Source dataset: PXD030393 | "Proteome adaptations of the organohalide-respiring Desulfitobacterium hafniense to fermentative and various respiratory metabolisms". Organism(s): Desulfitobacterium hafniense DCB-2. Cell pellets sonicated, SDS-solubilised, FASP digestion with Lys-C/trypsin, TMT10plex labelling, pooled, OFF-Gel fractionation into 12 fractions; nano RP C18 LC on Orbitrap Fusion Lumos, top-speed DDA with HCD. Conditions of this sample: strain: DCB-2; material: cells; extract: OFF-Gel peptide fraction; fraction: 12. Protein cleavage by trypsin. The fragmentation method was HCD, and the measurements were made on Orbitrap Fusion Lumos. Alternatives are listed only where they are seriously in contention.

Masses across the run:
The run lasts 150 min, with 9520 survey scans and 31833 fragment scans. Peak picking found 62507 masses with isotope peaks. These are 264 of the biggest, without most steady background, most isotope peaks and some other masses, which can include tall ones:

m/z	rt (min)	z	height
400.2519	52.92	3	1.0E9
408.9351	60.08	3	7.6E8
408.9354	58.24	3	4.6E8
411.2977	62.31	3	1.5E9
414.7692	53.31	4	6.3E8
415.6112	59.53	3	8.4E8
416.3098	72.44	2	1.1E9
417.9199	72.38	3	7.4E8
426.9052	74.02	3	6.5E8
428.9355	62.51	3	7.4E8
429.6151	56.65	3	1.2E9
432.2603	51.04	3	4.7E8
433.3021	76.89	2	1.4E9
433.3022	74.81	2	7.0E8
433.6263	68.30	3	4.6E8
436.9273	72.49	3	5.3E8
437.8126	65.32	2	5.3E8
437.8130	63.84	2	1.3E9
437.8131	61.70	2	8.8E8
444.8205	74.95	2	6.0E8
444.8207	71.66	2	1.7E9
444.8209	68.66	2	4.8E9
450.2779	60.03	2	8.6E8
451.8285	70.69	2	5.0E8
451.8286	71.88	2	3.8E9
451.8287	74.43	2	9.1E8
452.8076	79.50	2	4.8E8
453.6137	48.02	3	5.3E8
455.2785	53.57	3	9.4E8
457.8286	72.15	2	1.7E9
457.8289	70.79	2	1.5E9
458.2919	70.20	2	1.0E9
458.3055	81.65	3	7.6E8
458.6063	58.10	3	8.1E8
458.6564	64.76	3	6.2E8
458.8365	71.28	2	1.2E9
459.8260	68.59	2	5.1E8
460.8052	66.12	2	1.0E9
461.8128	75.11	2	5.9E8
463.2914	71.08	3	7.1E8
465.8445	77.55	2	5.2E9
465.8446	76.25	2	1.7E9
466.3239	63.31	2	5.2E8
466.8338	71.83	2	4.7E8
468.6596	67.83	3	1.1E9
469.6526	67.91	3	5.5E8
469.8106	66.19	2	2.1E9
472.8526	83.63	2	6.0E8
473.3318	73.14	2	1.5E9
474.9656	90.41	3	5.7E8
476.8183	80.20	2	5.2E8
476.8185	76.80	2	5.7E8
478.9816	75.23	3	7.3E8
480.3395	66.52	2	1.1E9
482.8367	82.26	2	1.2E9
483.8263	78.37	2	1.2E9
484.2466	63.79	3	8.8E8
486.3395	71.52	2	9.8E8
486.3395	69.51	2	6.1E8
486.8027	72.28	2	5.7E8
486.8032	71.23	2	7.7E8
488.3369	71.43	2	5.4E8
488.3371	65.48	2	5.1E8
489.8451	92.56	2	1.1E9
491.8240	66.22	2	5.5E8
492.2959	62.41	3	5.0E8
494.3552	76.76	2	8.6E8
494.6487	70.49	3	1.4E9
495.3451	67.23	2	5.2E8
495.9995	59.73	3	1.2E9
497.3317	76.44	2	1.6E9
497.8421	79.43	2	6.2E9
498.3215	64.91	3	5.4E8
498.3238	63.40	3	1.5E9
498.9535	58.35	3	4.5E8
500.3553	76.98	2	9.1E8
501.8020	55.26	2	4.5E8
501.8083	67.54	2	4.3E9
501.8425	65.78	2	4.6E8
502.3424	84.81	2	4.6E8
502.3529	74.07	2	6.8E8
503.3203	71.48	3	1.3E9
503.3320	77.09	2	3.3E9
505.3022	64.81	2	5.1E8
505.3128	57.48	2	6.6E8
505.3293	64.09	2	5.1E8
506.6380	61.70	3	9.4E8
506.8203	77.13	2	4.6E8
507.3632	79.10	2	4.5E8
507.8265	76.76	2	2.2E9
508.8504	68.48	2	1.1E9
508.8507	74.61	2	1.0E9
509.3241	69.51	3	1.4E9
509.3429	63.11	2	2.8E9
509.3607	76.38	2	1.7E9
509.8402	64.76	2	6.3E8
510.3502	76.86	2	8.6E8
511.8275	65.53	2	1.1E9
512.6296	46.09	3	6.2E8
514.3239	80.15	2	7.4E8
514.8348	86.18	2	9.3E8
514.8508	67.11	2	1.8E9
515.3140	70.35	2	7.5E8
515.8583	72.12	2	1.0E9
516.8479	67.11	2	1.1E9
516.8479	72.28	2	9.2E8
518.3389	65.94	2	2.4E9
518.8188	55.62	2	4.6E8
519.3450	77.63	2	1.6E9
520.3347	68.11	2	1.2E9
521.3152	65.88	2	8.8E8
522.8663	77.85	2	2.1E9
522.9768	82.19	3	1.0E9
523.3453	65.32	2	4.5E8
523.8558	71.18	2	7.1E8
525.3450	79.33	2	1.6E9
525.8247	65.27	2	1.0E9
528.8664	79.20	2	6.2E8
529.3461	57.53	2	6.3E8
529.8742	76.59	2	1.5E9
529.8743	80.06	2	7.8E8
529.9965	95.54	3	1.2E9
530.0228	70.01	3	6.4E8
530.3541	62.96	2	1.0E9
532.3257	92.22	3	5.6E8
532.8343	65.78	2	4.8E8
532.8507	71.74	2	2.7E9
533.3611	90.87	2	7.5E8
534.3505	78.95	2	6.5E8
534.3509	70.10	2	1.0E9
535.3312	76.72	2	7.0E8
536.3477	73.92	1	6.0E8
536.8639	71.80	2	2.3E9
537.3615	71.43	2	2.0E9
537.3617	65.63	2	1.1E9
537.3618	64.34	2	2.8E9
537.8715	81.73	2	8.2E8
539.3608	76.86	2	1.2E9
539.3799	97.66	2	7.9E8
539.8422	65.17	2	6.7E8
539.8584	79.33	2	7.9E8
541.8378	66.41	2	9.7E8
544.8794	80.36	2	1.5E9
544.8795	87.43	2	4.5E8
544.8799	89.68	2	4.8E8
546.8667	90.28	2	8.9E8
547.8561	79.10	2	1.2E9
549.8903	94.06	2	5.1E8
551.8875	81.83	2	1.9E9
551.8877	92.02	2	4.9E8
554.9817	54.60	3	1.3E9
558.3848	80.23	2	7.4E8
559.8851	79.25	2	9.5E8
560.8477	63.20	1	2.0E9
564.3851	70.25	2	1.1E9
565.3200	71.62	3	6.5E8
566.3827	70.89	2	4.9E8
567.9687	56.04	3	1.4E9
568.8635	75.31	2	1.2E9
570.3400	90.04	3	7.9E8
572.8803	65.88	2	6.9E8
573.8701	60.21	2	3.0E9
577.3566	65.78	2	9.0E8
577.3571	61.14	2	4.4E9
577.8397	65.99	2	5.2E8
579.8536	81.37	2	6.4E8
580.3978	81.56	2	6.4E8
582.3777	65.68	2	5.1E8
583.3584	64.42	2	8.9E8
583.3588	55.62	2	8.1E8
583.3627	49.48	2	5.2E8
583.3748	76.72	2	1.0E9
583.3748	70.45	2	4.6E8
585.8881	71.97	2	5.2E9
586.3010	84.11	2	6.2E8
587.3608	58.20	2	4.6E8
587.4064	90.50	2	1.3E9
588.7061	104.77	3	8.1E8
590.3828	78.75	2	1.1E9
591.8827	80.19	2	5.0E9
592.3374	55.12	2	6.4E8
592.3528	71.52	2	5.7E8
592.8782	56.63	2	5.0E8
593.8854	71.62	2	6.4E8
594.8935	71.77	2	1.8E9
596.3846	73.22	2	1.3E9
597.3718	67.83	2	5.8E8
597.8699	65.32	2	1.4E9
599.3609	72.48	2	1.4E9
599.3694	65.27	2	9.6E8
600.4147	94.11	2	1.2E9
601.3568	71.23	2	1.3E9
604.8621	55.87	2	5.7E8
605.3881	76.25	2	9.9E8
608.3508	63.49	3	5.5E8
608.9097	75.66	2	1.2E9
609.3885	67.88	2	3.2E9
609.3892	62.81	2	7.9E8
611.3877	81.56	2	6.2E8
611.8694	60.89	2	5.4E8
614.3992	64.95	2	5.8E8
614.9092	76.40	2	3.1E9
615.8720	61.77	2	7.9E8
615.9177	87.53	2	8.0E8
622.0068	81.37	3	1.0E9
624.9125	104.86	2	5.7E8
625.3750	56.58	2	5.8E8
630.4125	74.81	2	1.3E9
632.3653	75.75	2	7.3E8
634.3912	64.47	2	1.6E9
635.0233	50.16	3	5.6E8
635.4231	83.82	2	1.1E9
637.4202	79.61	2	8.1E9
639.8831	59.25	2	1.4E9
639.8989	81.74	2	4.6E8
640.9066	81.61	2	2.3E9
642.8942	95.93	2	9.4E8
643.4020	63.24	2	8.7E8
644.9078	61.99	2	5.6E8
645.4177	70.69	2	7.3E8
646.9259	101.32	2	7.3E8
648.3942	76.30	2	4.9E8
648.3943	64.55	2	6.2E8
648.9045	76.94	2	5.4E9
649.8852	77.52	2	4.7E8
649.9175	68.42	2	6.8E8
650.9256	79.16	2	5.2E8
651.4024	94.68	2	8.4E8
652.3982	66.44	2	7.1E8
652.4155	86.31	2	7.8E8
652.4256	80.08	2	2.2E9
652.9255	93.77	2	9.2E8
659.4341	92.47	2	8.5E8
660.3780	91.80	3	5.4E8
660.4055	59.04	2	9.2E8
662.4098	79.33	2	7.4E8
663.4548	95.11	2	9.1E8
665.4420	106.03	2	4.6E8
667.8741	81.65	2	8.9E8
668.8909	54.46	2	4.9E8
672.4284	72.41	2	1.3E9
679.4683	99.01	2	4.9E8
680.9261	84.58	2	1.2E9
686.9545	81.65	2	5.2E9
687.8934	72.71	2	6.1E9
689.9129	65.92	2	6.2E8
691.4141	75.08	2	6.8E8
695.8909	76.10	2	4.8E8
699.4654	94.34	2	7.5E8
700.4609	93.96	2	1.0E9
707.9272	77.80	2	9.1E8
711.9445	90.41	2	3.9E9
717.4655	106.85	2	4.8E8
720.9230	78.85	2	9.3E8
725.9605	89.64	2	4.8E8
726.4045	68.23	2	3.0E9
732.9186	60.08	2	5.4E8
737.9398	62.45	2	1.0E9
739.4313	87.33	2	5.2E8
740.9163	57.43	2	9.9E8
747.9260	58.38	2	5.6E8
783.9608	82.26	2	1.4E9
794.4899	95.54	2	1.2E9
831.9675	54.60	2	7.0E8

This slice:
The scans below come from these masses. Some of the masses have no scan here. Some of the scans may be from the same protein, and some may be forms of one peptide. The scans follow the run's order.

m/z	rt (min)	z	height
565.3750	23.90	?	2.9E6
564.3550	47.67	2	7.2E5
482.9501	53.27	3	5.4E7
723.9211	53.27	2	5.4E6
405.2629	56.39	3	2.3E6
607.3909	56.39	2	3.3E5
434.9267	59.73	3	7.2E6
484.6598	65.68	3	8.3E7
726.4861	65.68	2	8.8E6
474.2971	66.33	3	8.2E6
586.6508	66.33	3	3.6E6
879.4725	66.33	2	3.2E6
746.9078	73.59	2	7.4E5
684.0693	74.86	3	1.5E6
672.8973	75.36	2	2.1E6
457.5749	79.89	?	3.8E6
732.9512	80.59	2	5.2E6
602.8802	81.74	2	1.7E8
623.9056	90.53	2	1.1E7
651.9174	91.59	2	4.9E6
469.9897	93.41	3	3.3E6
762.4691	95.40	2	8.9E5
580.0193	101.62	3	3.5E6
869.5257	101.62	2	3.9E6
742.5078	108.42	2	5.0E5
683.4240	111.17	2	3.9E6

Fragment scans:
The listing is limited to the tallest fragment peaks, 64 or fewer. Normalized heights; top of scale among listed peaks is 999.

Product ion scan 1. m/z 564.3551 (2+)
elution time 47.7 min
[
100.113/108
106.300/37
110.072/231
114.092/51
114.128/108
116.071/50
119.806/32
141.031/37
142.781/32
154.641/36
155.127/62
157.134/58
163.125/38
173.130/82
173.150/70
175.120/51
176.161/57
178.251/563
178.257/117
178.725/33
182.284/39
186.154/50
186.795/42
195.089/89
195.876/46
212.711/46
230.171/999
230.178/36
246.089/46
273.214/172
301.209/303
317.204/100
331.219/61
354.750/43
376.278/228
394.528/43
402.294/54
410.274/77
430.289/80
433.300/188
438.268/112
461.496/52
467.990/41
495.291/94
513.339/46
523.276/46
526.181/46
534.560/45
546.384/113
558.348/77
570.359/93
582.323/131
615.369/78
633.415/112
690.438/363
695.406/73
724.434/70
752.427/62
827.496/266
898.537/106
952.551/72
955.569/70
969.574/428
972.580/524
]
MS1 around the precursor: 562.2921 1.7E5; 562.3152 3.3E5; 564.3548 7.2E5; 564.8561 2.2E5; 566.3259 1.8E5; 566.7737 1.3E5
Best match: [TMT6plex]-AHGSIGK[TMT6plex]
Confidence in the match: 0.99
Source protein: Sigma54 specific transcriptional regulator, Fis family (Dhaf_1014, B8FYI7)
Explained peaks: 110.072 = imm(H) | 230.171 = whole tag | 273.214 = a1 | 301.209 = b1 | 376.278 = y1 | 410.274 = a2 | 433.300 = y2 | 438.268 = b2 | 495.291 = b3 | 546.384 = y3 | 582.323 = b4 | 633.415 = y4 | 690.438 = y5 | 695.406 = b5 | 724.434 = a6 | 752.427 = b6 | 827.496 = y6

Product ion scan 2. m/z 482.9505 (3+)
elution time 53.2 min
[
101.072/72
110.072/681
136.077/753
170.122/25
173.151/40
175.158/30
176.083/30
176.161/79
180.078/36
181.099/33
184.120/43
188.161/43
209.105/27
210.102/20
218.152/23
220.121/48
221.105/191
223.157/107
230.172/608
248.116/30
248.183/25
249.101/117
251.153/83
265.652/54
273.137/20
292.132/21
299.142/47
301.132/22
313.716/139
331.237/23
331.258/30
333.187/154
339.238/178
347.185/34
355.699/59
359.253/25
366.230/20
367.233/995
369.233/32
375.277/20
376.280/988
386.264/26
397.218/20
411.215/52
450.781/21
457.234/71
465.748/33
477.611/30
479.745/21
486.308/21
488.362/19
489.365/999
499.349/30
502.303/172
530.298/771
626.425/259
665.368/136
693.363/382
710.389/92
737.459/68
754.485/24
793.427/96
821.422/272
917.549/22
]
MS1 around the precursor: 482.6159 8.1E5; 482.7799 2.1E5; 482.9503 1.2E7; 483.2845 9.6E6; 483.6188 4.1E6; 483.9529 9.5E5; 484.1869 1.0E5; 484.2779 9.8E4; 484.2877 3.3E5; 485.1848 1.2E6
Best match: [TMT6plex]-HYYQHLK[TMT6plex]
Confidence in the match: 0.99
Source protein: Isocitrate dehydrogenase [NADP] (Dhaf_1523, B8FP50)
Explained peaks: 101.072 = imm(Q) | 110.072 = imm(H) | 136.077 = imm(Y) | 184.120 = b1++ | 223.157 = int. HL-CO | 230.172 = whole tag | 251.153 = int. HL | 265.652 = b2++ | 292.132 = int. YQ | 313.716 = y3++ | 339.238 = a1 | 347.185 = b3++ | 359.253 = y1-NH3 | 367.233 = b1 | 369.233 = y4-NH3++ | 376.280 = y1 | 411.215 = b4++ | 479.745 = b5++ | 489.365 = y2 | 502.303 = a2 | 530.298 = b2 | 626.425 = y3 | 665.368 = a3 | 693.363 = b3 | 737.459 = y4-NH3 | 754.485 = y4 | 793.427 = a4 | 821.422 = b4 | 917.549 = y5

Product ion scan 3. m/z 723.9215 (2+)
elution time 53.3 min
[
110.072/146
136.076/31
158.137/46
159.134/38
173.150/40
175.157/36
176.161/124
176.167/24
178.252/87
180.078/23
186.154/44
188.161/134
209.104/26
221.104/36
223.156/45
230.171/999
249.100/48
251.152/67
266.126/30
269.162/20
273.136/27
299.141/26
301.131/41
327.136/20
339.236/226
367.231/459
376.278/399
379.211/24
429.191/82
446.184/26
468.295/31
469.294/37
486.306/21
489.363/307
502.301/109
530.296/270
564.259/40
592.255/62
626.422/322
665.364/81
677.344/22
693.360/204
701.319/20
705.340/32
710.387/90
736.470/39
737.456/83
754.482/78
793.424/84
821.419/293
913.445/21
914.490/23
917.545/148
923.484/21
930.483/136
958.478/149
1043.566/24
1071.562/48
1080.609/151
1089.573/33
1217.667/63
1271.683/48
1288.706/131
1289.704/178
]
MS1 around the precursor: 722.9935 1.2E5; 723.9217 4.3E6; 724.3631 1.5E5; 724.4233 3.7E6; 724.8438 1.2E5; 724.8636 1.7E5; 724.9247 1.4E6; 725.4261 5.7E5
The same neutral mass as scan 2, in a different charge state and at about the same time. The peaks in common include scan 2's b2, b3, b4, y1, y2, y3, y4 and y5.
Best match: [TMT6plex]-HYYQHLK[TMT6plex]
Confidence in the match: 0.99
Source protein: Isocitrate dehydrogenase [NADP] (Dhaf_1523, B8FP50)
Explained peaks: 110.072 = imm(H) | 136.076 = imm(Y) | 223.156 = int. HL-CO | 230.171 = whole tag | 251.152 = int. HL | 266.126 = int. QH | 299.141 = int. YY-CO | 327.136 = int. YY | 339.236 = a1 | 367.231 = b1 | 376.278 = y1 | 379.211 = int. QHL | 429.191 = int. YQH | 489.363 = y2 | 502.301 = a2 | 530.296 = b2 | 592.255 = int. YYQH | 626.422 = y3 | 665.364 = a3 | 693.360 = b3 | 736.470 = y4-H2O | 737.456 = y4-NH3 | 754.482 = y4 | 793.424 = a4 | 821.419 = b4 | 917.545 = y5 | 930.483 = a5 | 958.478 = b5 | 1043.566 = a6 | 1071.562 = b6 | 1080.609 = y6

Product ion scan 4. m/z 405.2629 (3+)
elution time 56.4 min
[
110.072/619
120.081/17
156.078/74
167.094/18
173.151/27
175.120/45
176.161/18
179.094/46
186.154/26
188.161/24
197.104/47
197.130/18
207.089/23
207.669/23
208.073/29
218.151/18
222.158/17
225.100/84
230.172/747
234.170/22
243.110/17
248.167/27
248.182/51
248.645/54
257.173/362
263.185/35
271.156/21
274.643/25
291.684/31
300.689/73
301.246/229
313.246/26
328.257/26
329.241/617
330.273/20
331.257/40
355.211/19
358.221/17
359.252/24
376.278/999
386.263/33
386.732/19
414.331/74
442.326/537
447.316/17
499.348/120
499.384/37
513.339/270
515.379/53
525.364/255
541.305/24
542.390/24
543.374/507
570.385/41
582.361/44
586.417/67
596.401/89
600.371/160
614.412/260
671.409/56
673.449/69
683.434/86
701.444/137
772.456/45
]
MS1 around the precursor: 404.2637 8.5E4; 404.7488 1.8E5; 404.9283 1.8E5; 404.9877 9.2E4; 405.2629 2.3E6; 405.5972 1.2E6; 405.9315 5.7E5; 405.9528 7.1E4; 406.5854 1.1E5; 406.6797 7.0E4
Best match: [TMT6plex]-VITASHK[TMT6plex]
Confidence in the match: 0.99
Source protein: GAF modulated sigma54 specific transcriptional regulator, Fis family (Dhaf_3148, B8G1B8)
Explained peaks: 110.072 = imm(H) | 197.104 = int. SH-CO | 207.089 = int. SH-H2O | 225.100 = int. SH | 230.172 = whole tag | 257.173 = y2++ | 291.684 = y3-H2O++ | 300.689 = y3++ | 301.246 = a1 | 329.241 = b1 | 359.252 = y1-NH3 | 376.278 = y1 | 386.732 = y5++ | 414.331 = a2 | 442.326 = b2 | 513.339 = y2 | 515.379 = a3 | 525.364 = b3-H2O | 543.374 = b3 | 582.361 = y3-H2O | 586.417 = a4 | 596.401 = b4-H2O | 600.371 = y3 | 614.412 = b4 | 671.409 = y4 | 673.449 = a5 | 683.434 = b5-H2O | 701.444 = b5 | 772.456 = y5

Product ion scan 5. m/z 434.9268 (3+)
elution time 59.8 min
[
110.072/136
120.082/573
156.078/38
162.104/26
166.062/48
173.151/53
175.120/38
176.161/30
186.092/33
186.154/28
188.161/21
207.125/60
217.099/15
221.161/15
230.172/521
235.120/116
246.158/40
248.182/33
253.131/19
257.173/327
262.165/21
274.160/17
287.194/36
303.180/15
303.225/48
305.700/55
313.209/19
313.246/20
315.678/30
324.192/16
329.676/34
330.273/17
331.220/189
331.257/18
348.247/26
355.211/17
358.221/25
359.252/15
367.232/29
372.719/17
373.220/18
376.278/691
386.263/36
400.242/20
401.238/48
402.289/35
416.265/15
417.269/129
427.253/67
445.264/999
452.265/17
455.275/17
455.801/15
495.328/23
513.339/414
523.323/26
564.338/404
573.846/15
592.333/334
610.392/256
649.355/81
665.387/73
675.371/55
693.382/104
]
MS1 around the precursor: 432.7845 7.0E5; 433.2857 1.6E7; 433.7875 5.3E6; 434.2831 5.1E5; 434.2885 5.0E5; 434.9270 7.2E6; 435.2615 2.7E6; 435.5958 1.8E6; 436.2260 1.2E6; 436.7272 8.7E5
Best match: [TMT6plex]-TNFTPHK[TMT6plex]
Confidence in the match: 0.99
Source protein: Sigma54 specific transcriptional regulator, Fis family (Dhaf_1014, B8FYI7)
Explained peaks: 110.072 = imm(H) | 120.082 = imm(F) | 207.125 = int. PH-CO | 230.172 = whole tag | 235.120 = int. PH | 257.173 = y2++ | 303.225 = a1 | 305.700 = y3++ | 331.220 = b1 | 359.252 = y1-NH3 | 376.278 = y1 | 417.269 = a2 | 427.253 = b2-H2O | 445.264 = b2 | 495.328 = y2-H2O | 513.339 = y2 | 564.338 = a3 | 592.333 = b3 | 610.392 = y3 | 665.387 = a4 | 675.371 = b4-H2O | 693.382 = b4

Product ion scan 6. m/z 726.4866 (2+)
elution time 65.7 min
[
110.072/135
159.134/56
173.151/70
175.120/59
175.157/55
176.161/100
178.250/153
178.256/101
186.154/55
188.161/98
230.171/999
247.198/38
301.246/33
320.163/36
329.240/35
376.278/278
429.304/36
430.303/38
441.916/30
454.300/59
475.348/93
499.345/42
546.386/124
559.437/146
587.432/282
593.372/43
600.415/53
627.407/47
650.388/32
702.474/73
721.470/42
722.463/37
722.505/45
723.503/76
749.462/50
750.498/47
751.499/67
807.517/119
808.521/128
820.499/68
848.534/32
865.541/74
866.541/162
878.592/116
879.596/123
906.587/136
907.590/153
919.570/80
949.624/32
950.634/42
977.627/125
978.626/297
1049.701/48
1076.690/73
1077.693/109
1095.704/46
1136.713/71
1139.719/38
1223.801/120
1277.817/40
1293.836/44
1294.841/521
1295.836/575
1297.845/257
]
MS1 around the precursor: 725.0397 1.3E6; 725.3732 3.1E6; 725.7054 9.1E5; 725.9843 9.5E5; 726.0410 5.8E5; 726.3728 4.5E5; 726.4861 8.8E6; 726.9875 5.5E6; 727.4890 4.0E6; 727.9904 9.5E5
Best match: [TMT6plex]-K[TMT6plex]YGVAVK[TMT6plex]
Confidence in the match: 0.99
Source protein: Isocitrate dehydrogenase [NADP] (Dhaf_1523, B8FP50)
Explained peaks: 230.171 = whole tag | 320.163 = int. YGV | 376.278 = y1 | 475.348 = y2 | 546.386 = y3 | 559.437 = a1 | 587.432 = b1 | 702.474 = y5 | 722.505 = a2 | 750.498 = b2 | 807.517 = b3 | 865.541 = y6 | 878.592 = a4 | 879.596 = a4 isotope | 906.587 = b4 | 907.590 = b4 isotope | 949.624 = a5 | 977.627 = b5 | 1076.690 = b6

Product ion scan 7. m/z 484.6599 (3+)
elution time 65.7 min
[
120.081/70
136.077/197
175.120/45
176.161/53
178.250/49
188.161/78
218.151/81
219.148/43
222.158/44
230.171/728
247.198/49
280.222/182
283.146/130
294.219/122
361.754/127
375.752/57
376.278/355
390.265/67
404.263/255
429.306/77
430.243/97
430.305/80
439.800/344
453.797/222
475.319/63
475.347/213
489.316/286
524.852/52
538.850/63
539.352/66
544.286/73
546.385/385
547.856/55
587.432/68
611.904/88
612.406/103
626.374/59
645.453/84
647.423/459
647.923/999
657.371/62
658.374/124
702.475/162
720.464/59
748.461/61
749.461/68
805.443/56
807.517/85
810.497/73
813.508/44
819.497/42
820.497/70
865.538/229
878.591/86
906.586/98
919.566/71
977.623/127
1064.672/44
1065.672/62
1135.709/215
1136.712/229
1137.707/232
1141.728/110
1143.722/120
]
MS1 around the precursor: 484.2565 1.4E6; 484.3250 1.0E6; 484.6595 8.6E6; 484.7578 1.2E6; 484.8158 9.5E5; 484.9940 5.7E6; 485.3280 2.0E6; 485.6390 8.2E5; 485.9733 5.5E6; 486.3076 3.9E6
The same neutral mass as scan 6, in a different charge state and at about the same time. Shared peaks include scan 6's b3, b4, b5, y1, y2, y3, y5 and y6.
Best match: [TMT6plex]-K[TMT6plex]YGVAVK[TMT6plex]
Confidence in the match: 0.99
Source protein: Isocitrate dehydrogenase [NADP] (Dhaf_1523, B8FP50)
Explained peaks: 136.077 = imm(Y) | 230.171 = whole tag | 294.219 = b1++ | 375.752 = b2++ | 376.278 = y1 | 404.263 = b3++ | 453.797 = b4++ | 475.347 = y2 | 489.316 = b5++ | 538.850 = b6++ | 539.352 = b6++ isotope | 546.385 = y3 | 587.432 = b1 | 645.453 = y4 | 702.475 = y5 | 807.517 = b3 | 865.538 = y6 | 878.591 = a4 | 906.586 = b4 | 977.623 = b5

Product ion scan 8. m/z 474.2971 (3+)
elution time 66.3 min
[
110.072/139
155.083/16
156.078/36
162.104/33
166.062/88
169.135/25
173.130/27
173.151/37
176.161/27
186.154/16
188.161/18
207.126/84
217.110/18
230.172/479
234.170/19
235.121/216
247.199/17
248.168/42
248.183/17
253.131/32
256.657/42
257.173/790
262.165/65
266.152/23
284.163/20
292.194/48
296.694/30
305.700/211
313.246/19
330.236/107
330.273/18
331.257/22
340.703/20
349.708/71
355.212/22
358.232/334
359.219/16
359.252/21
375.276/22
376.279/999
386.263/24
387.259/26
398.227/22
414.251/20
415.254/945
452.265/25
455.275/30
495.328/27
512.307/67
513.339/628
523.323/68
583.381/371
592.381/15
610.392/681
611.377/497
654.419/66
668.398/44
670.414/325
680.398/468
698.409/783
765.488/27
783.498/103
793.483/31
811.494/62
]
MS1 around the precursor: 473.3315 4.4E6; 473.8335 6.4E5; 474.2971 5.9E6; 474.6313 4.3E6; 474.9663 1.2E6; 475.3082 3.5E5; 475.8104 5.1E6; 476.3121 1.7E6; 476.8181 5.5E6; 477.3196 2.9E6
Best match: [TMT6plex]-QGPVSIPHK[TMT6plex]
Confidence in the match: 0.99
Source protein: Sigma54 specific transcriptional regulator, Fis family (Dhaf_1014, B8FYI7)
Explained peaks: 110.072 = imm(H) | 155.083 = int. GP | 207.126 = int. PH-CO | 230.172 = whole tag | 235.121 = int. PH | 257.173 = y2++ | 266.152 = int. PVS-H2O | 284.163 = int. PVS | 305.700 = y3++ | 330.236 = a1 | 358.232 = b1 | 359.252 = y1-NH3 | 376.279 = y1 | 387.259 = a2 | 398.227 = b2-NH3 | 415.254 = b2 | 495.328 = y2-H2O | 512.307 = b3 | 513.339 = y2 | 523.323 = y8-H2O++ | 583.381 = a4 | 592.381 = y3-H2O | 610.392 = y3 | 611.377 = b4 | 670.414 = a5 | 680.398 = b5-H2O | 698.409 = b5 | 783.498 = a6 | 793.483 = b6-H2O | 811.494 = b6

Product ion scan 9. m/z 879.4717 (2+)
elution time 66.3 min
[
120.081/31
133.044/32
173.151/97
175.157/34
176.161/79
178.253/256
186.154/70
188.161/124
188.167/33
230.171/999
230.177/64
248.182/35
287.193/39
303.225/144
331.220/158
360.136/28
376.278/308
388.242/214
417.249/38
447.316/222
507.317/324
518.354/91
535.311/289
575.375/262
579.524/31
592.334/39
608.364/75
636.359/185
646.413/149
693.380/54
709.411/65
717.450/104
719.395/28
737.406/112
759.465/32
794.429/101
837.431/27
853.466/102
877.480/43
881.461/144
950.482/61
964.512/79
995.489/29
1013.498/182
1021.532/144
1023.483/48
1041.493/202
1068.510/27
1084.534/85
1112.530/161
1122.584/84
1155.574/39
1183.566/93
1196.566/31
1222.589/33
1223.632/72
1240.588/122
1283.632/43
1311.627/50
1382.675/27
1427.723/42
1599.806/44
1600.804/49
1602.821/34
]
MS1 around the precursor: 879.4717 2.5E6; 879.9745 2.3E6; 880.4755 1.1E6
Best match: [TMT6plex]-TGFTTGSC[Carbamidomethyl]AAGAAK[TMT6plex]
Confidence in the match: 0.99
Source protein: Cobalt-precorrin-5B C(1)-methyltransferase (cbiD, Q24Q31)
Explained peaks: 120.081 = imm(F) | 133.044 = imm(C(cam)) | 230.171 = whole tag | 303.225 = a1 | 331.220 = b1 | 360.136 = int. C[Carbamidomethyl]AAG | 376.278 = y1 | 388.242 = b2 | 447.316 = y2 | 507.317 = a3 | 518.354 = y3 | 535.311 = b3 | 575.375 = y4 | 608.364 = a4 | 636.359 = b4 | 646.413 = y5 | 709.411 = a5 | 717.450 = y6 | 719.395 = b5-H2O | 737.406 = b5 | 794.429 = b6 | 853.466 = a7 | 877.480 = y7 | 881.461 = b7 | 964.512 = y8 | 1013.498 = a8 | 1021.532 = y9 | 1023.483 = b8-H2O | 1041.493 = b8 | 1084.534 = a9 | 1112.530 = b9 | 1122.584 = y10 | 1155.574 = a10 | 1183.566 = b10 | 1222.589 = b11-H2O | 1223.632 = y11 | 1240.588 = b11 | 1283.632 = a12 | 1311.627 = b12 | 1382.675 = b13 | 1427.723 = y13

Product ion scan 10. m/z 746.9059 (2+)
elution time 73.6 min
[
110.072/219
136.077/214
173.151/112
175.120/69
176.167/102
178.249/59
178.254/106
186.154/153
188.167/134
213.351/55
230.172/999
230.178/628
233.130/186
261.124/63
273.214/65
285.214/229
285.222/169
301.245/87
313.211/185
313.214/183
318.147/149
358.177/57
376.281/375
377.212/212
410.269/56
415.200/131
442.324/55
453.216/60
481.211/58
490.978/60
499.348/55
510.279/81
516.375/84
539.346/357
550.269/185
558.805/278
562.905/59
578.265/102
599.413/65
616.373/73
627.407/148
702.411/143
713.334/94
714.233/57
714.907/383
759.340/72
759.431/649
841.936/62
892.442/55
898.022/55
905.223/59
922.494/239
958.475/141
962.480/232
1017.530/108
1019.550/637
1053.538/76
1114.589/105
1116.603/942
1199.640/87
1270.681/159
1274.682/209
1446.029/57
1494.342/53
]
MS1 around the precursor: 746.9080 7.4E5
Best match: [TMT6plex]-M[Oxidation]PPYGYYK[TMT6plex]
Confidence in the match: 0.99
Source protein: Reductive dehalogenase (Dhaf_0711, B8FVY9)
Explained peaks: 136.077 = imm(Y) | 230.172 = whole tag | 318.147 = int. PYG | 358.177 = int. PPY | 376.281 = y1 | 377.212 = b1 | 415.200 = int. PPYG | 481.211 = int. PYGY | 510.279 = y6++ | 539.346 = y2 | 558.805 = y7++ | 578.265 = int. PPYGY | 702.411 = y3 | 714.907 = precursor-CH4SO++ | 759.431 = y4 | 922.494 = y5 | 1019.550 = y6 | 1053.538 = b7-CH4SO | 1116.603 = y7

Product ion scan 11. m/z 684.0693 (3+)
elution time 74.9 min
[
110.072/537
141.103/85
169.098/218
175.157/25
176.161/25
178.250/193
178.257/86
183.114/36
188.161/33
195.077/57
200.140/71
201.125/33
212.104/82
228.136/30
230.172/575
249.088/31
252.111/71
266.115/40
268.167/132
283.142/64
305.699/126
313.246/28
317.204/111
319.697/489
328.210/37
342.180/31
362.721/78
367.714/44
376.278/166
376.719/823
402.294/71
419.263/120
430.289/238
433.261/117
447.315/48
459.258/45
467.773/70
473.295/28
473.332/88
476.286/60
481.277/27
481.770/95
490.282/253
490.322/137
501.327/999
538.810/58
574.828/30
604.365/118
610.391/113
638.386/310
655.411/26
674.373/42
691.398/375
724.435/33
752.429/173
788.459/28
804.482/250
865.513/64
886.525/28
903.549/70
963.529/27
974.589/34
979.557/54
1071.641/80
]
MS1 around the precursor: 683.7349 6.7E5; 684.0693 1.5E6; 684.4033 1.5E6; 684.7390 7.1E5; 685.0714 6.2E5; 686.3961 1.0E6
Best match: [TMT6plex]-SLAHNINPAVISNNK[TMT6plex]
Confidence in the match: 0.99
Source protein: GAF modulated sigma54 specific transcriptional regulator, Fis family (Dhaf_3148, B8G1B8)
Explained peaks: 110.072 = imm(H) | 141.103 = int. PA-CO | 169.098 = int. PA | 183.114 = int. IS-H2O | 200.140 = int. NI-CO | 201.125 = int. IS | 212.104 = int. NP | 228.136 = int. NI | 230.172 = whole tag | 252.111 = int. HN | 268.167 = int. PAV | 283.142 = int. NPA | 317.204 = b1 | 319.697 = b4++ | 342.180 = int. NIN | 367.714 = b5-H2O++ | 376.278 = y1 | 376.719 = b5++ | 402.294 = a2 | 430.289 = b2 | 433.261 = b6++ | 473.295 = y2-NH3 | 473.332 = a3 | 481.277 = b7-H2O++ | 481.770 = b7-NH3++ | 490.282 = b7++ | 490.322 = y2 | 501.327 = b3 | 538.810 = b8++ | 604.365 = y3 | 610.391 = a4 | 638.386 = b4 | 674.373 = y4-NH3 | 691.398 = y4 | 724.435 = a5 | 752.429 = b5 | 804.482 = y5 | 865.513 = b6 | 886.525 = y6-NH3 | 903.549 = y6 | 974.589 = y7 | 979.557 = b7 | 1071.641 = y8

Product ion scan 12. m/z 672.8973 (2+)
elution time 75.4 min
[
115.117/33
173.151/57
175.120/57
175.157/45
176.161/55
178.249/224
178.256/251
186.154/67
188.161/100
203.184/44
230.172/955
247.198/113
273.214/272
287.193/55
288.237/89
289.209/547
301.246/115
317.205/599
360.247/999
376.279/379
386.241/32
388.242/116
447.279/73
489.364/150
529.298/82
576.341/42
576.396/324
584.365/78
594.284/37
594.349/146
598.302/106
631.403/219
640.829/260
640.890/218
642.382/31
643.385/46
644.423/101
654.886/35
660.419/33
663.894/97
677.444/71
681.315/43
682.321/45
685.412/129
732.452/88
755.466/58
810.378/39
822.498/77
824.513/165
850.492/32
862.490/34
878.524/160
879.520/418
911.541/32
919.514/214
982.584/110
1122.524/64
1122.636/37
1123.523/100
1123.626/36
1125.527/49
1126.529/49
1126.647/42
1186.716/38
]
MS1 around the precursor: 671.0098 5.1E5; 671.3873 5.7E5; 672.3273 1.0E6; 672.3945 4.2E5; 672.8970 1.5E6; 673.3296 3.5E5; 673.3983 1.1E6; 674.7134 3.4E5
Best match: unknown

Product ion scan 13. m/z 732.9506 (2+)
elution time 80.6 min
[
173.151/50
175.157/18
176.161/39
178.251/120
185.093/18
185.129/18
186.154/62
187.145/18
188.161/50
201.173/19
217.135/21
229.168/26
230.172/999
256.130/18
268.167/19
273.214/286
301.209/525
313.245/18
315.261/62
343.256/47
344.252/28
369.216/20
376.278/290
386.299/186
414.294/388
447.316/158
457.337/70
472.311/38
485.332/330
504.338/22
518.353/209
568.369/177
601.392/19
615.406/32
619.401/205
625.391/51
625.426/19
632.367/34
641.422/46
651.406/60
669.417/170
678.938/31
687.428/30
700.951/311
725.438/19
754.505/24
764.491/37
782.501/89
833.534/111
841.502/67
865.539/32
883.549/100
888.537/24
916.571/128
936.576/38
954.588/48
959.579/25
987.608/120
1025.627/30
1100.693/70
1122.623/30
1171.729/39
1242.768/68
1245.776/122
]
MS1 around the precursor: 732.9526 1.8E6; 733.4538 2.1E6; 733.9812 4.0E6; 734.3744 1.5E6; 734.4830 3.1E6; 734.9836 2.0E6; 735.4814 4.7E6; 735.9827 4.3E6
Best match: [TMT6plex]-ALAM[Oxidation]TITAAK[TMT6plex]
Confidence in the match: 0.99
Source protein: Sigma54 specific transcriptional regulator, Fis family (Dhaf_1014, B8FYI7)
Explained peaks: 185.129 = int. LA | 230.172 = whole tag | 273.214 = a1 | 301.209 = b1 | 376.278 = y1 | 386.299 = a2 | 414.294 = b2 | 447.316 = y2 | 457.337 = a3 | 485.332 = b3 | 518.353 = y3 | 568.369 = b4-CH4SO | 601.392 = y4-H2O | 619.401 = y4 | 632.367 = b4 | 669.417 = b5-CH4SO | 700.951 = precursor-CH4SO++ | 782.501 = b6-CH4SO | 833.534 = y6 | 883.549 = b7-CH4SO | 916.571 = y7-CH4SO | 954.588 = b8-CH4SO | 987.608 = y8-CH4SO | 1025.627 = b9-CH4SO | 1100.693 = y9-CH4SO

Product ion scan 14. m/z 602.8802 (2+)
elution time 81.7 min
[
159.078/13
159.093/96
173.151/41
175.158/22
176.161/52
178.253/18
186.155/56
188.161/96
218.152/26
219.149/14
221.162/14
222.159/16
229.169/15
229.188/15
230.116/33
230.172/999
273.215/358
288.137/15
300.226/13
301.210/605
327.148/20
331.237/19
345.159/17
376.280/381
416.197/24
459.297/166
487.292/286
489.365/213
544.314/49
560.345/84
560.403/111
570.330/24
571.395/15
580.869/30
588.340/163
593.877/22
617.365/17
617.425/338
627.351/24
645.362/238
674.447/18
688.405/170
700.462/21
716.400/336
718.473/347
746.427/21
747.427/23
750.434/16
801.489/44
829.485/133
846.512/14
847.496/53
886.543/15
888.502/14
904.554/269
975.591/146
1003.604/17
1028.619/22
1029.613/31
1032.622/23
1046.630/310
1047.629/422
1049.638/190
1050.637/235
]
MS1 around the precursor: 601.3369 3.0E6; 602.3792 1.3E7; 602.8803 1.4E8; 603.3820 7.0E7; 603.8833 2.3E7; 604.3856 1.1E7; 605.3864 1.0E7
Best match: [TMT6plex]-AWTGALK[TMT6plex]
Confidence in the match: 0.99
Source protein: Isocitrate dehydrogenase [NADP] (Dhaf_1523, B8FP50)
Explained peaks: 159.078 = int. TG | 159.093 = imm(W) | 230.116 = int. TGA | 230.172 = whole tag | 273.215 = a1 | 288.137 = int. WT | 301.210 = b1 | 327.148 = int. WTG-H2O | 345.159 = int. WTG | 376.280 = y1 | 416.197 = int. WTGA | 459.297 = a2 | 487.292 = b2 | 489.365 = y2 | 560.345 = a3 | 560.403 = y3 | 570.330 = b3-H2O | 588.340 = b3 | 593.877 = precursor-H2O++ | 617.365 = a4 | 617.425 = y4 | 627.351 = b4-H2O | 645.362 = b4 | 688.405 = a5 | 700.462 = y5-H2O | 716.400 = b5 | 718.473 = y5 | 801.489 = a6 | 829.485 = b6 | 886.543 = y6-H2O | 904.554 = y6

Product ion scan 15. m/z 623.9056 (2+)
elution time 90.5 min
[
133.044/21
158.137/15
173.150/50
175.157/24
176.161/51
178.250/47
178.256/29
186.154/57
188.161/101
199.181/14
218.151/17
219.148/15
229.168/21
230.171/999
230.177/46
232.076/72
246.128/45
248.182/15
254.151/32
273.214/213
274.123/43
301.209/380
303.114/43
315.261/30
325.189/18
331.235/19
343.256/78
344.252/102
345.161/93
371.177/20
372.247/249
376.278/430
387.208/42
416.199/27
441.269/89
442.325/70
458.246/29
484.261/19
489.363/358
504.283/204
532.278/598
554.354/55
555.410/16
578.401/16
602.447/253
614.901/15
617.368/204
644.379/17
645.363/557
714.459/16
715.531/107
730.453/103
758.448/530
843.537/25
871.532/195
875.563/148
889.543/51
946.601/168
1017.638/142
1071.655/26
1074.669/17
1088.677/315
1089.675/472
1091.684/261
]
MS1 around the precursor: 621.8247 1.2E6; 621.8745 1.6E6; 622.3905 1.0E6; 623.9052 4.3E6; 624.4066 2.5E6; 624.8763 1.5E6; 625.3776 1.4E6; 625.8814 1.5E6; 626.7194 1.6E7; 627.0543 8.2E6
Best match: [TMT6plex]-AAC[Carbamidomethyl]LLLK[TMT6plex]
Confidence in the match: 0.99
Source protein: Cobalt-precorrin-5B C(1)-methyltransferase (cbiD, Q24Q31)
Explained peaks: 133.044 = imm(C(cam)) | 230.171 = whole tag | 232.076 = int. AC[Carbamidomethyl] | 246.128 = int. C[Carbamidomethyl]L-CO | 273.214 = a1 | 274.123 = int. C[Carbamidomethyl]L | 301.209 = b1 | 344.252 = a2 | 345.161 = int. AC[Carbamidomethyl]L | 372.247 = b2 | 376.278 = y1 | 387.208 = int. C[Carbamidomethyl]LL | 458.246 = int. AC[Carbamidomethyl]LL | 489.363 = y2 | 504.283 = a3 | 532.278 = b3 | 602.447 = y3 | 614.901 = precursor-H2O++ | 617.368 = a4 | 645.363 = b4 | 715.531 = y4 | 730.453 = a5 | 758.448 = b5 | 843.537 = a6 | 871.532 = b6 | 875.563 = y5 | 946.601 = y6

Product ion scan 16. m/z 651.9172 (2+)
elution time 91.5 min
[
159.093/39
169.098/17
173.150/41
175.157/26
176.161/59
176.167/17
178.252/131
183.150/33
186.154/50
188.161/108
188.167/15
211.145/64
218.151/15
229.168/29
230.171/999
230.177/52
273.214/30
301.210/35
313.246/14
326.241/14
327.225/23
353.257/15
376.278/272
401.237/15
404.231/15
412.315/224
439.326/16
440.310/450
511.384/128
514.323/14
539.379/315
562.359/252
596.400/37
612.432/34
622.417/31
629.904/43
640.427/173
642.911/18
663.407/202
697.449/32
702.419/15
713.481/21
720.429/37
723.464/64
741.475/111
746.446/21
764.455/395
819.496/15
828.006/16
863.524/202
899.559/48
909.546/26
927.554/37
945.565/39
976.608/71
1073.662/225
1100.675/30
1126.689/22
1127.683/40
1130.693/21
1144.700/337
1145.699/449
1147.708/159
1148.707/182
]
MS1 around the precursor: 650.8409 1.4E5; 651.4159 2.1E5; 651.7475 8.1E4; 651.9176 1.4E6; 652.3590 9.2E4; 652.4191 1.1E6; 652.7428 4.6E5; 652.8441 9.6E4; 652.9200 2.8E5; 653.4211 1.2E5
Best match: [TMT6plex]-PLVTTWK[TMT6plex]
Confidence in the match: 0.99
Source protein: Isocitrate dehydrogenase [NADP] (Dhaf_1523, B8FP50)
Explained peaks: 159.093 = imm(W) | 230.171 = whole tag | 327.225 = b1 | 376.278 = y1 | 412.315 = a2 | 440.310 = b2 | 511.384 = a3 | 539.379 = b3 | 562.359 = y2 | 612.432 = a4 | 622.417 = b4-H2O | 640.427 = b4 | 642.911 = precursor-H2O++ | 663.407 = y3 | 713.481 = a5 | 723.464 = b5-H2O | 741.475 = b5 | 746.446 = y4-H2O | 764.455 = y4 | 863.524 = y5 | 899.559 = a6 | 909.546 = b6-H2O | 927.554 = b6 | 976.608 = y6

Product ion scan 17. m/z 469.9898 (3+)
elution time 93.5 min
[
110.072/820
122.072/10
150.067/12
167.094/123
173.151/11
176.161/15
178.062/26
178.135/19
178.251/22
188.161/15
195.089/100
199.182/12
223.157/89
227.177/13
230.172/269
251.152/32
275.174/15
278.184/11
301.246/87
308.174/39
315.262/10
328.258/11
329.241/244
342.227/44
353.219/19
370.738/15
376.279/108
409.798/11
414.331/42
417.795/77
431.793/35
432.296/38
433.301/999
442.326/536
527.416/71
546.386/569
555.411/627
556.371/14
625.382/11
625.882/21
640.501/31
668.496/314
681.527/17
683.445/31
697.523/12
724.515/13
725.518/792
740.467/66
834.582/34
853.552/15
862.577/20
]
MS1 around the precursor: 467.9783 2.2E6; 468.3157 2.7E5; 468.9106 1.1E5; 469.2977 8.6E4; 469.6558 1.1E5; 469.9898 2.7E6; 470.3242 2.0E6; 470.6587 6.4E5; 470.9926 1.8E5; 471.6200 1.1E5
Best match: [TMT6plex]-VLLLGHIGK[TMT6plex]
Confidence in the match: 0.99
Source protein: Cobalt-precorrin-5B C(1)-methyltransferase (cbiD, Q24Q31)
Explained peaks: 110.072 = imm(H) | 167.094 = int. GH-CO | 195.089 = int. GH | 199.182 = int. LL-CO | 223.157 = int. HI-CO | 227.177 = int. LL | 230.172 = whole tag | 251.152 = int. HI | 301.246 = a1 | 308.174 = int. LGH | 329.241 = b1 | 342.227 = y4++ | 370.738 = y5++ | 376.279 = y1 | 414.331 = a2 | 431.793 = b6++ | 432.296 = b6++ isotope | 433.301 = y2 | 442.326 = b2 | 527.416 = a3 | 546.386 = y3 | 555.411 = b3 | 640.501 = a4 | 668.496 = b4 | 683.445 = y4 | 697.523 = a5 | 725.518 = b5 | 740.467 = y5 | 834.582 = a6 | 853.552 = y6 | 862.577 = b6

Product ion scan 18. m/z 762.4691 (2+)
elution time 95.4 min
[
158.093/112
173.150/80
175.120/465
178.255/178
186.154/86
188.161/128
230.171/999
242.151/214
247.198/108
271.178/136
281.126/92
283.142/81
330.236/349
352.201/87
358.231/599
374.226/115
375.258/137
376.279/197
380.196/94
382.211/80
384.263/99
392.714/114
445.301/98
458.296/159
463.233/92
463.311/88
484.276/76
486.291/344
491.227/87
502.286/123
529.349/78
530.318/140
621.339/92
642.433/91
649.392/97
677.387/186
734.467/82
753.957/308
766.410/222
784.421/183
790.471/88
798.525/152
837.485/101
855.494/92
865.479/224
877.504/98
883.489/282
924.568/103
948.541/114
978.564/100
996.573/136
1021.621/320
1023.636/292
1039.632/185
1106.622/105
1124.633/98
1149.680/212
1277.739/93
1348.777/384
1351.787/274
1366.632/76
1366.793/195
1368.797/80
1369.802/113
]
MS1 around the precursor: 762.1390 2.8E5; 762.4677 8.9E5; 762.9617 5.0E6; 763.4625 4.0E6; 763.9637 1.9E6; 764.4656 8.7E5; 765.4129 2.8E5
Best match: [TMT6plex]-GSVGFISAISK[TMT6plex]
Confidence in the match: 0.90
Source protein: GTP 3',8-cyclase (moaA, B8FNT1)
Explained peaks: 230.171 = whole tag | 374.226 = b2 | 376.279 = y1 | 445.301 = a3 | 463.311 = y2 | 530.318 = b4 | 649.392 = a5 | 677.387 = b5 | 734.467 = y5 | 753.957 = precursor-NH3++ | 790.471 = b6 | 877.504 = b7 | 948.541 = b8

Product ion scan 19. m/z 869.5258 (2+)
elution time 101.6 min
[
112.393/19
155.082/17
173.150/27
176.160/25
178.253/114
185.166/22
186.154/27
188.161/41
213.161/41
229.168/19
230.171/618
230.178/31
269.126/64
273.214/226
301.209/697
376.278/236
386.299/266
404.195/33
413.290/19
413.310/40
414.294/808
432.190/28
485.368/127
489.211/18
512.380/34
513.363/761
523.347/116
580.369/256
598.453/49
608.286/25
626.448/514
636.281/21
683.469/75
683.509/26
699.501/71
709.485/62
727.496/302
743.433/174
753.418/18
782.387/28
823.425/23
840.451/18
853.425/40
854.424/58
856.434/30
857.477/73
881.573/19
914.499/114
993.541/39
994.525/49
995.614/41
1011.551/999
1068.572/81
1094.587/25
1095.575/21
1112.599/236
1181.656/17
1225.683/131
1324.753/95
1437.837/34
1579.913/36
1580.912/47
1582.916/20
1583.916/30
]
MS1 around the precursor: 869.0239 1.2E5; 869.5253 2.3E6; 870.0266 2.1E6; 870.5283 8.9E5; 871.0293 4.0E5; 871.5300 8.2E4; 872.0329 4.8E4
Best match: [TMT6plex]-AIVLTPGNYGFK[TMT6plex]
Confidence in the match: 0.99
Source protein: Cobalt-precorrin-5B C(1)-methyltransferase (cbiD, Q24Q31)
Explained peaks: 155.082 = int. PG | 185.166 = int. IV-CO | 213.161 = int. IV | 230.171 = whole tag | 269.126 = int. PGN | 273.214 = a1 | 301.209 = b1 | 376.278 = y1 | 386.299 = a2 | 414.294 = b2 | 432.190 = int. PGNY | 485.368 = a3 | 489.211 = int. PGNYG | 513.363 = b3 | 523.347 = y2 | 580.369 = y3 | 598.453 = a4 | 626.448 = b4 | 636.281 = int. PGNYGF | 699.501 = a5 | 709.485 = b5-H2O | 727.496 = b5 | 743.433 = y4 | 840.451 = y5-NH3 | 857.477 = y5 | 881.573 = b7 | 914.499 = y6 | 994.525 = y7-NH3 | 995.614 = b8 | 1011.551 = y7 | 1094.587 = y8-H2O | 1095.575 = y8-NH3 | 1112.599 = y8 | 1225.683 = y9 | 1324.753 = y10 | 1437.837 = y11

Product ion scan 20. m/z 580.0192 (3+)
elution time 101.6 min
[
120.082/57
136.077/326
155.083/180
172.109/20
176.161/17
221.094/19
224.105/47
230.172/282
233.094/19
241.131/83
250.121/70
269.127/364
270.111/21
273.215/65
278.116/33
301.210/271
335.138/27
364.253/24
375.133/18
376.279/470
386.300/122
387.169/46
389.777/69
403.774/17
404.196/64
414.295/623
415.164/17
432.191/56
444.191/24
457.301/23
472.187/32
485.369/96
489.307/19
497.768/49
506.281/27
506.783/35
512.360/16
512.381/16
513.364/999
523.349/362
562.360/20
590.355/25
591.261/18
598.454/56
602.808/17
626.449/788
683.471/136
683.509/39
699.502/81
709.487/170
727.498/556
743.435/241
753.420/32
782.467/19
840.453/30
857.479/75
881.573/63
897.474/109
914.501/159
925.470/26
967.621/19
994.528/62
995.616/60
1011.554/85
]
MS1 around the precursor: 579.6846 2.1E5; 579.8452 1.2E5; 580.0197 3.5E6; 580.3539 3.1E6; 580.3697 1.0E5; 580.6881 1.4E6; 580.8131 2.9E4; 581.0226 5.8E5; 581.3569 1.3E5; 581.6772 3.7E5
The same neutral mass as scan 19, at another charge and at about the same time. Shared peaks include that scan's b7, b8, y1, y2, y4, y5, y6 and y7.
Best match: [TMT6plex]-AIVLTPGNYGFK[TMT6plex]
Confidence in the match: 0.99
Source protein: Cobalt-precorrin-5B C(1)-methyltransferase (cbiD, Q24Q31)
Explained peaks: 120.082 = imm(F) | 136.077 = imm(Y) | 155.083 = int. PG | 221.094 = int. YG | 230.172 = whole tag | 250.121 = int. NY-CO | 269.127 = int. PGN | 273.215 = a1 | 278.116 = int. NY | 301.210 = b1 | 335.138 = int. GNY | 376.279 = y1 | 386.300 = a2 | 414.295 = b2 | 432.191 = int. PGNY | 485.369 = a3 | 497.768 = y7-NH3++ | 506.281 = y7++ | 513.364 = b3 | 523.349 = y2 | 562.360 = y3-H2O | 598.454 = a4 | 626.449 = b4 | 699.502 = a5 | 709.487 = b5-H2O | 727.498 = b5 | 743.435 = y4 | 840.453 = y5-NH3 | 857.479 = y5 | 881.573 = b7 | 897.474 = y6-NH3 | 914.501 = y6 | 967.621 = a8 | 994.528 = y7-NH3 | 995.616 = b8 | 1011.554 = y7

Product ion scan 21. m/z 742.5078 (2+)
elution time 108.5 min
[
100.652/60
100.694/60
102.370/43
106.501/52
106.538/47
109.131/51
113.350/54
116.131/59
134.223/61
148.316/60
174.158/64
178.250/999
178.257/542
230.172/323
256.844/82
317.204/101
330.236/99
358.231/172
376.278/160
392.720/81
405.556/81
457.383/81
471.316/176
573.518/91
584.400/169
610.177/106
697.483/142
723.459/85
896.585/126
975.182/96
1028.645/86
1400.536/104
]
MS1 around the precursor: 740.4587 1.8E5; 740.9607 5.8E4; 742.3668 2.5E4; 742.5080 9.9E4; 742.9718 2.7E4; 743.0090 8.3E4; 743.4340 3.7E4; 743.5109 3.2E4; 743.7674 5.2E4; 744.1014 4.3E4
Best match: [TMT6plex]-QIILQALVK[TMT6plex]
Confidence in the match: 0.90
Source protein: GAF modulated sigma54 specific transcriptional regulator, Fis family (Dhaf_3148, B8G1B8)
Explained peaks: 230.172 = whole tag | 330.236 = y4++ | 358.231 = b1 | 376.278 = y1 | 471.316 = b2 | 584.400 = b3 | 697.483 = b4 | 896.585 = b6

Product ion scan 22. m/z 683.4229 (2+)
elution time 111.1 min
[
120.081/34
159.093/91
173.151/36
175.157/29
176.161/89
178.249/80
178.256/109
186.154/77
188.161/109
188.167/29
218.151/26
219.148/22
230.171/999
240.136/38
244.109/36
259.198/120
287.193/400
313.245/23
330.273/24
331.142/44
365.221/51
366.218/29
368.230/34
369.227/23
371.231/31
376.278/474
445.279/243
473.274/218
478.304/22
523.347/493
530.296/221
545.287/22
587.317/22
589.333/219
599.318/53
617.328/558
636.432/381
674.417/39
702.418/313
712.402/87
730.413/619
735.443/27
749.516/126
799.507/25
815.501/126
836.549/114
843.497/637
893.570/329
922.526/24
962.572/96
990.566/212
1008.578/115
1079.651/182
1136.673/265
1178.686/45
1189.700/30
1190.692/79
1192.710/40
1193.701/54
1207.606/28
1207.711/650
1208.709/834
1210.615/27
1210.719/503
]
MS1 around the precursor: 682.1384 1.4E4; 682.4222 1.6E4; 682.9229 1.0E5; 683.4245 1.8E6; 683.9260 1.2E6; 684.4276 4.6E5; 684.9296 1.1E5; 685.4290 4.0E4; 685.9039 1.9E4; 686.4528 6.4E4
Best match: [TMT6plex]-GWGSLLFK[TMT6plex]
Confidence in the match: 0.99
Source protein: Cobalt-precorrin-5B C(1)-methyltransferase (cbiD, Q24Q31)
Explained peaks: 120.081 = imm(F) | 159.093 = imm(W) | 230.171 = whole tag | 244.109 = int. WG | 259.198 = a1 | 287.193 = b1 | 331.142 = int. WGS | 371.231 = int. GSLL | 376.278 = y1 | 445.279 = a2 | 473.274 = b2 | 523.347 = y2 | 530.296 = b3 | 589.333 = a4 | 599.318 = b4-H2O | 617.328 = b4 | 636.432 = y3 | 674.417 = precursor-H2O++ | 702.418 = a5 | 712.402 = b5-H2O | 730.413 = b5 | 749.516 = y4 | 815.501 = a6 | 836.549 = y5 | 843.497 = b6 | 893.570 = y6 | 962.572 = a7 | 990.566 = b7 | 1079.651 = y7

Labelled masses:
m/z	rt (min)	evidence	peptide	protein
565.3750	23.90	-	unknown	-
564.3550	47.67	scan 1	[TMT6plex]-AHGSIGK[TMT6plex]	Sigma54 specific transcriptional regulator, Fis family (B8FYI7)
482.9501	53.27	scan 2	[TMT6plex]-HYYQHLK[TMT6plex]	Isocitrate dehydrogenase [NADP] (B8FP50)
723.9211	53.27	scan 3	[TMT6plex]-HYYQHLK[TMT6plex]	Isocitrate dehydrogenase [NADP] (B8FP50)
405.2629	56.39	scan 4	[TMT6plex]-VITASHK[TMT6plex]	GAF modulated sigma54 specific transcriptional regulator, Fis family (B8G1B8)
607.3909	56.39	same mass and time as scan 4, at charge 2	[TMT6plex]-VITASHK[TMT6plex]	GAF modulated sigma54 specific transcriptional regulator, Fis family (B8G1B8)
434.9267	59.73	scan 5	[TMT6plex]-TNFTPHK[TMT6plex]	Sigma54 specific transcriptional regulator, Fis family (B8FYI7)
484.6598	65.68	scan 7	[TMT6plex]-K[TMT6plex]YGVAVK[TMT6plex]	Isocitrate dehydrogenase [NADP] (B8FP50)
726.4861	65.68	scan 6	[TMT6plex]-K[TMT6plex]YGVAVK[TMT6plex]	Isocitrate dehydrogenase [NADP] (B8FP50)
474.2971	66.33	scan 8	[TMT6plex]-QGPVSIPHK[TMT6plex]	Sigma54 specific transcriptional regulator, Fis family (B8FYI7)
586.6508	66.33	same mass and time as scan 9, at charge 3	[TMT6plex]-TGFTTGSC[Carbamidomethyl]AAGAAK[TMT6plex]	cbiD
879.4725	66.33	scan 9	[TMT6plex]-TGFTTGSC[Carbamidomethyl]AAGAAK[TMT6plex]	cbiD
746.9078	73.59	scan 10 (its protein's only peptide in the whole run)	[TMT6plex]-M[Oxidation]PPYGYYK[TMT6plex]	Reductive dehalogenase (B8FVY9) (rests on one peptide)
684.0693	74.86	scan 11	[TMT6plex]-SLAHNINPAVISNNK[TMT6plex]	GAF modulated sigma54 specific transcriptional regulator, Fis family (B8G1B8)
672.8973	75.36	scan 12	unknown	-
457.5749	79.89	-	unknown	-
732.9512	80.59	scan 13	[TMT6plex]-ALAM[Oxidation]TITAAK[TMT6plex]	Sigma54 specific transcriptional regulator, Fis family (B8FYI7)
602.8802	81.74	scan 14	[TMT6plex]-AWTGALK[TMT6plex]	Isocitrate dehydrogenase [NADP] (B8FP50)
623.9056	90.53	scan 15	[TMT6plex]-AAC[Carbamidomethyl]LLLK[TMT6plex]	cbiD
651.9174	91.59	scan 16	[TMT6plex]-PLVTTWK[TMT6plex]	Isocitrate dehydrogenase [NADP] (B8FP50)
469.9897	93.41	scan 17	[TMT6plex]-VLLLGHIGK[TMT6plex]	cbiD
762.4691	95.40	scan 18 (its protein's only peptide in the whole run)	[TMT6plex]-GSVGFISAISK[TMT6plex]	moaA (rests on one peptide)
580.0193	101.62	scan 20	[TMT6plex]-AIVLTPGNYGFK[TMT6plex]	cbiD
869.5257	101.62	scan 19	[TMT6plex]-AIVLTPGNYGFK[TMT6plex]	cbiD
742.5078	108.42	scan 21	[TMT6plex]-QIILQALVK[TMT6plex]	GAF modulated sigma54 specific transcriptional regulator, Fis family (B8G1B8)
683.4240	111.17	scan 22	[TMT6plex]-GWGSLLFK[TMT6plex]	cbiD

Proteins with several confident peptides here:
- Scans 1, 5, 8 and 13: 4 peptides of Sigma54 specific transcriptional regulator, Fis family (Dhaf_1014, B8FYI7). These scans cover residues 178-187, 279-285, 315-323 and 413-419 of its 645 residues.
- Scans 2, 3, 6, 7, 14 and 16: 4 peptides of Isocitrate dehydrogenase [NADP] (Dhaf_1523, B8FP50). These scans cover residues 66-72, 119-125, 312-318 and 332-338 of its 403 residues.
- Scans 4, 11 and 21: 3 peptides of GAF modulated sigma54 specific transcriptional regulator, Fis family (Dhaf_3148, B8G1B8). These scans cover residues 31-45, 456-462 and 587-595 of its 628 residues.
- Scans 9, 15, 17, 19, 20 and 22: 5 peptides of Cobalt-precorrin-5B C(1)-methyltransferase (cbiD, Q24Q31). These scans cover residues 19-39, 212-223, 258-266 and 323-330 of its 387 residues.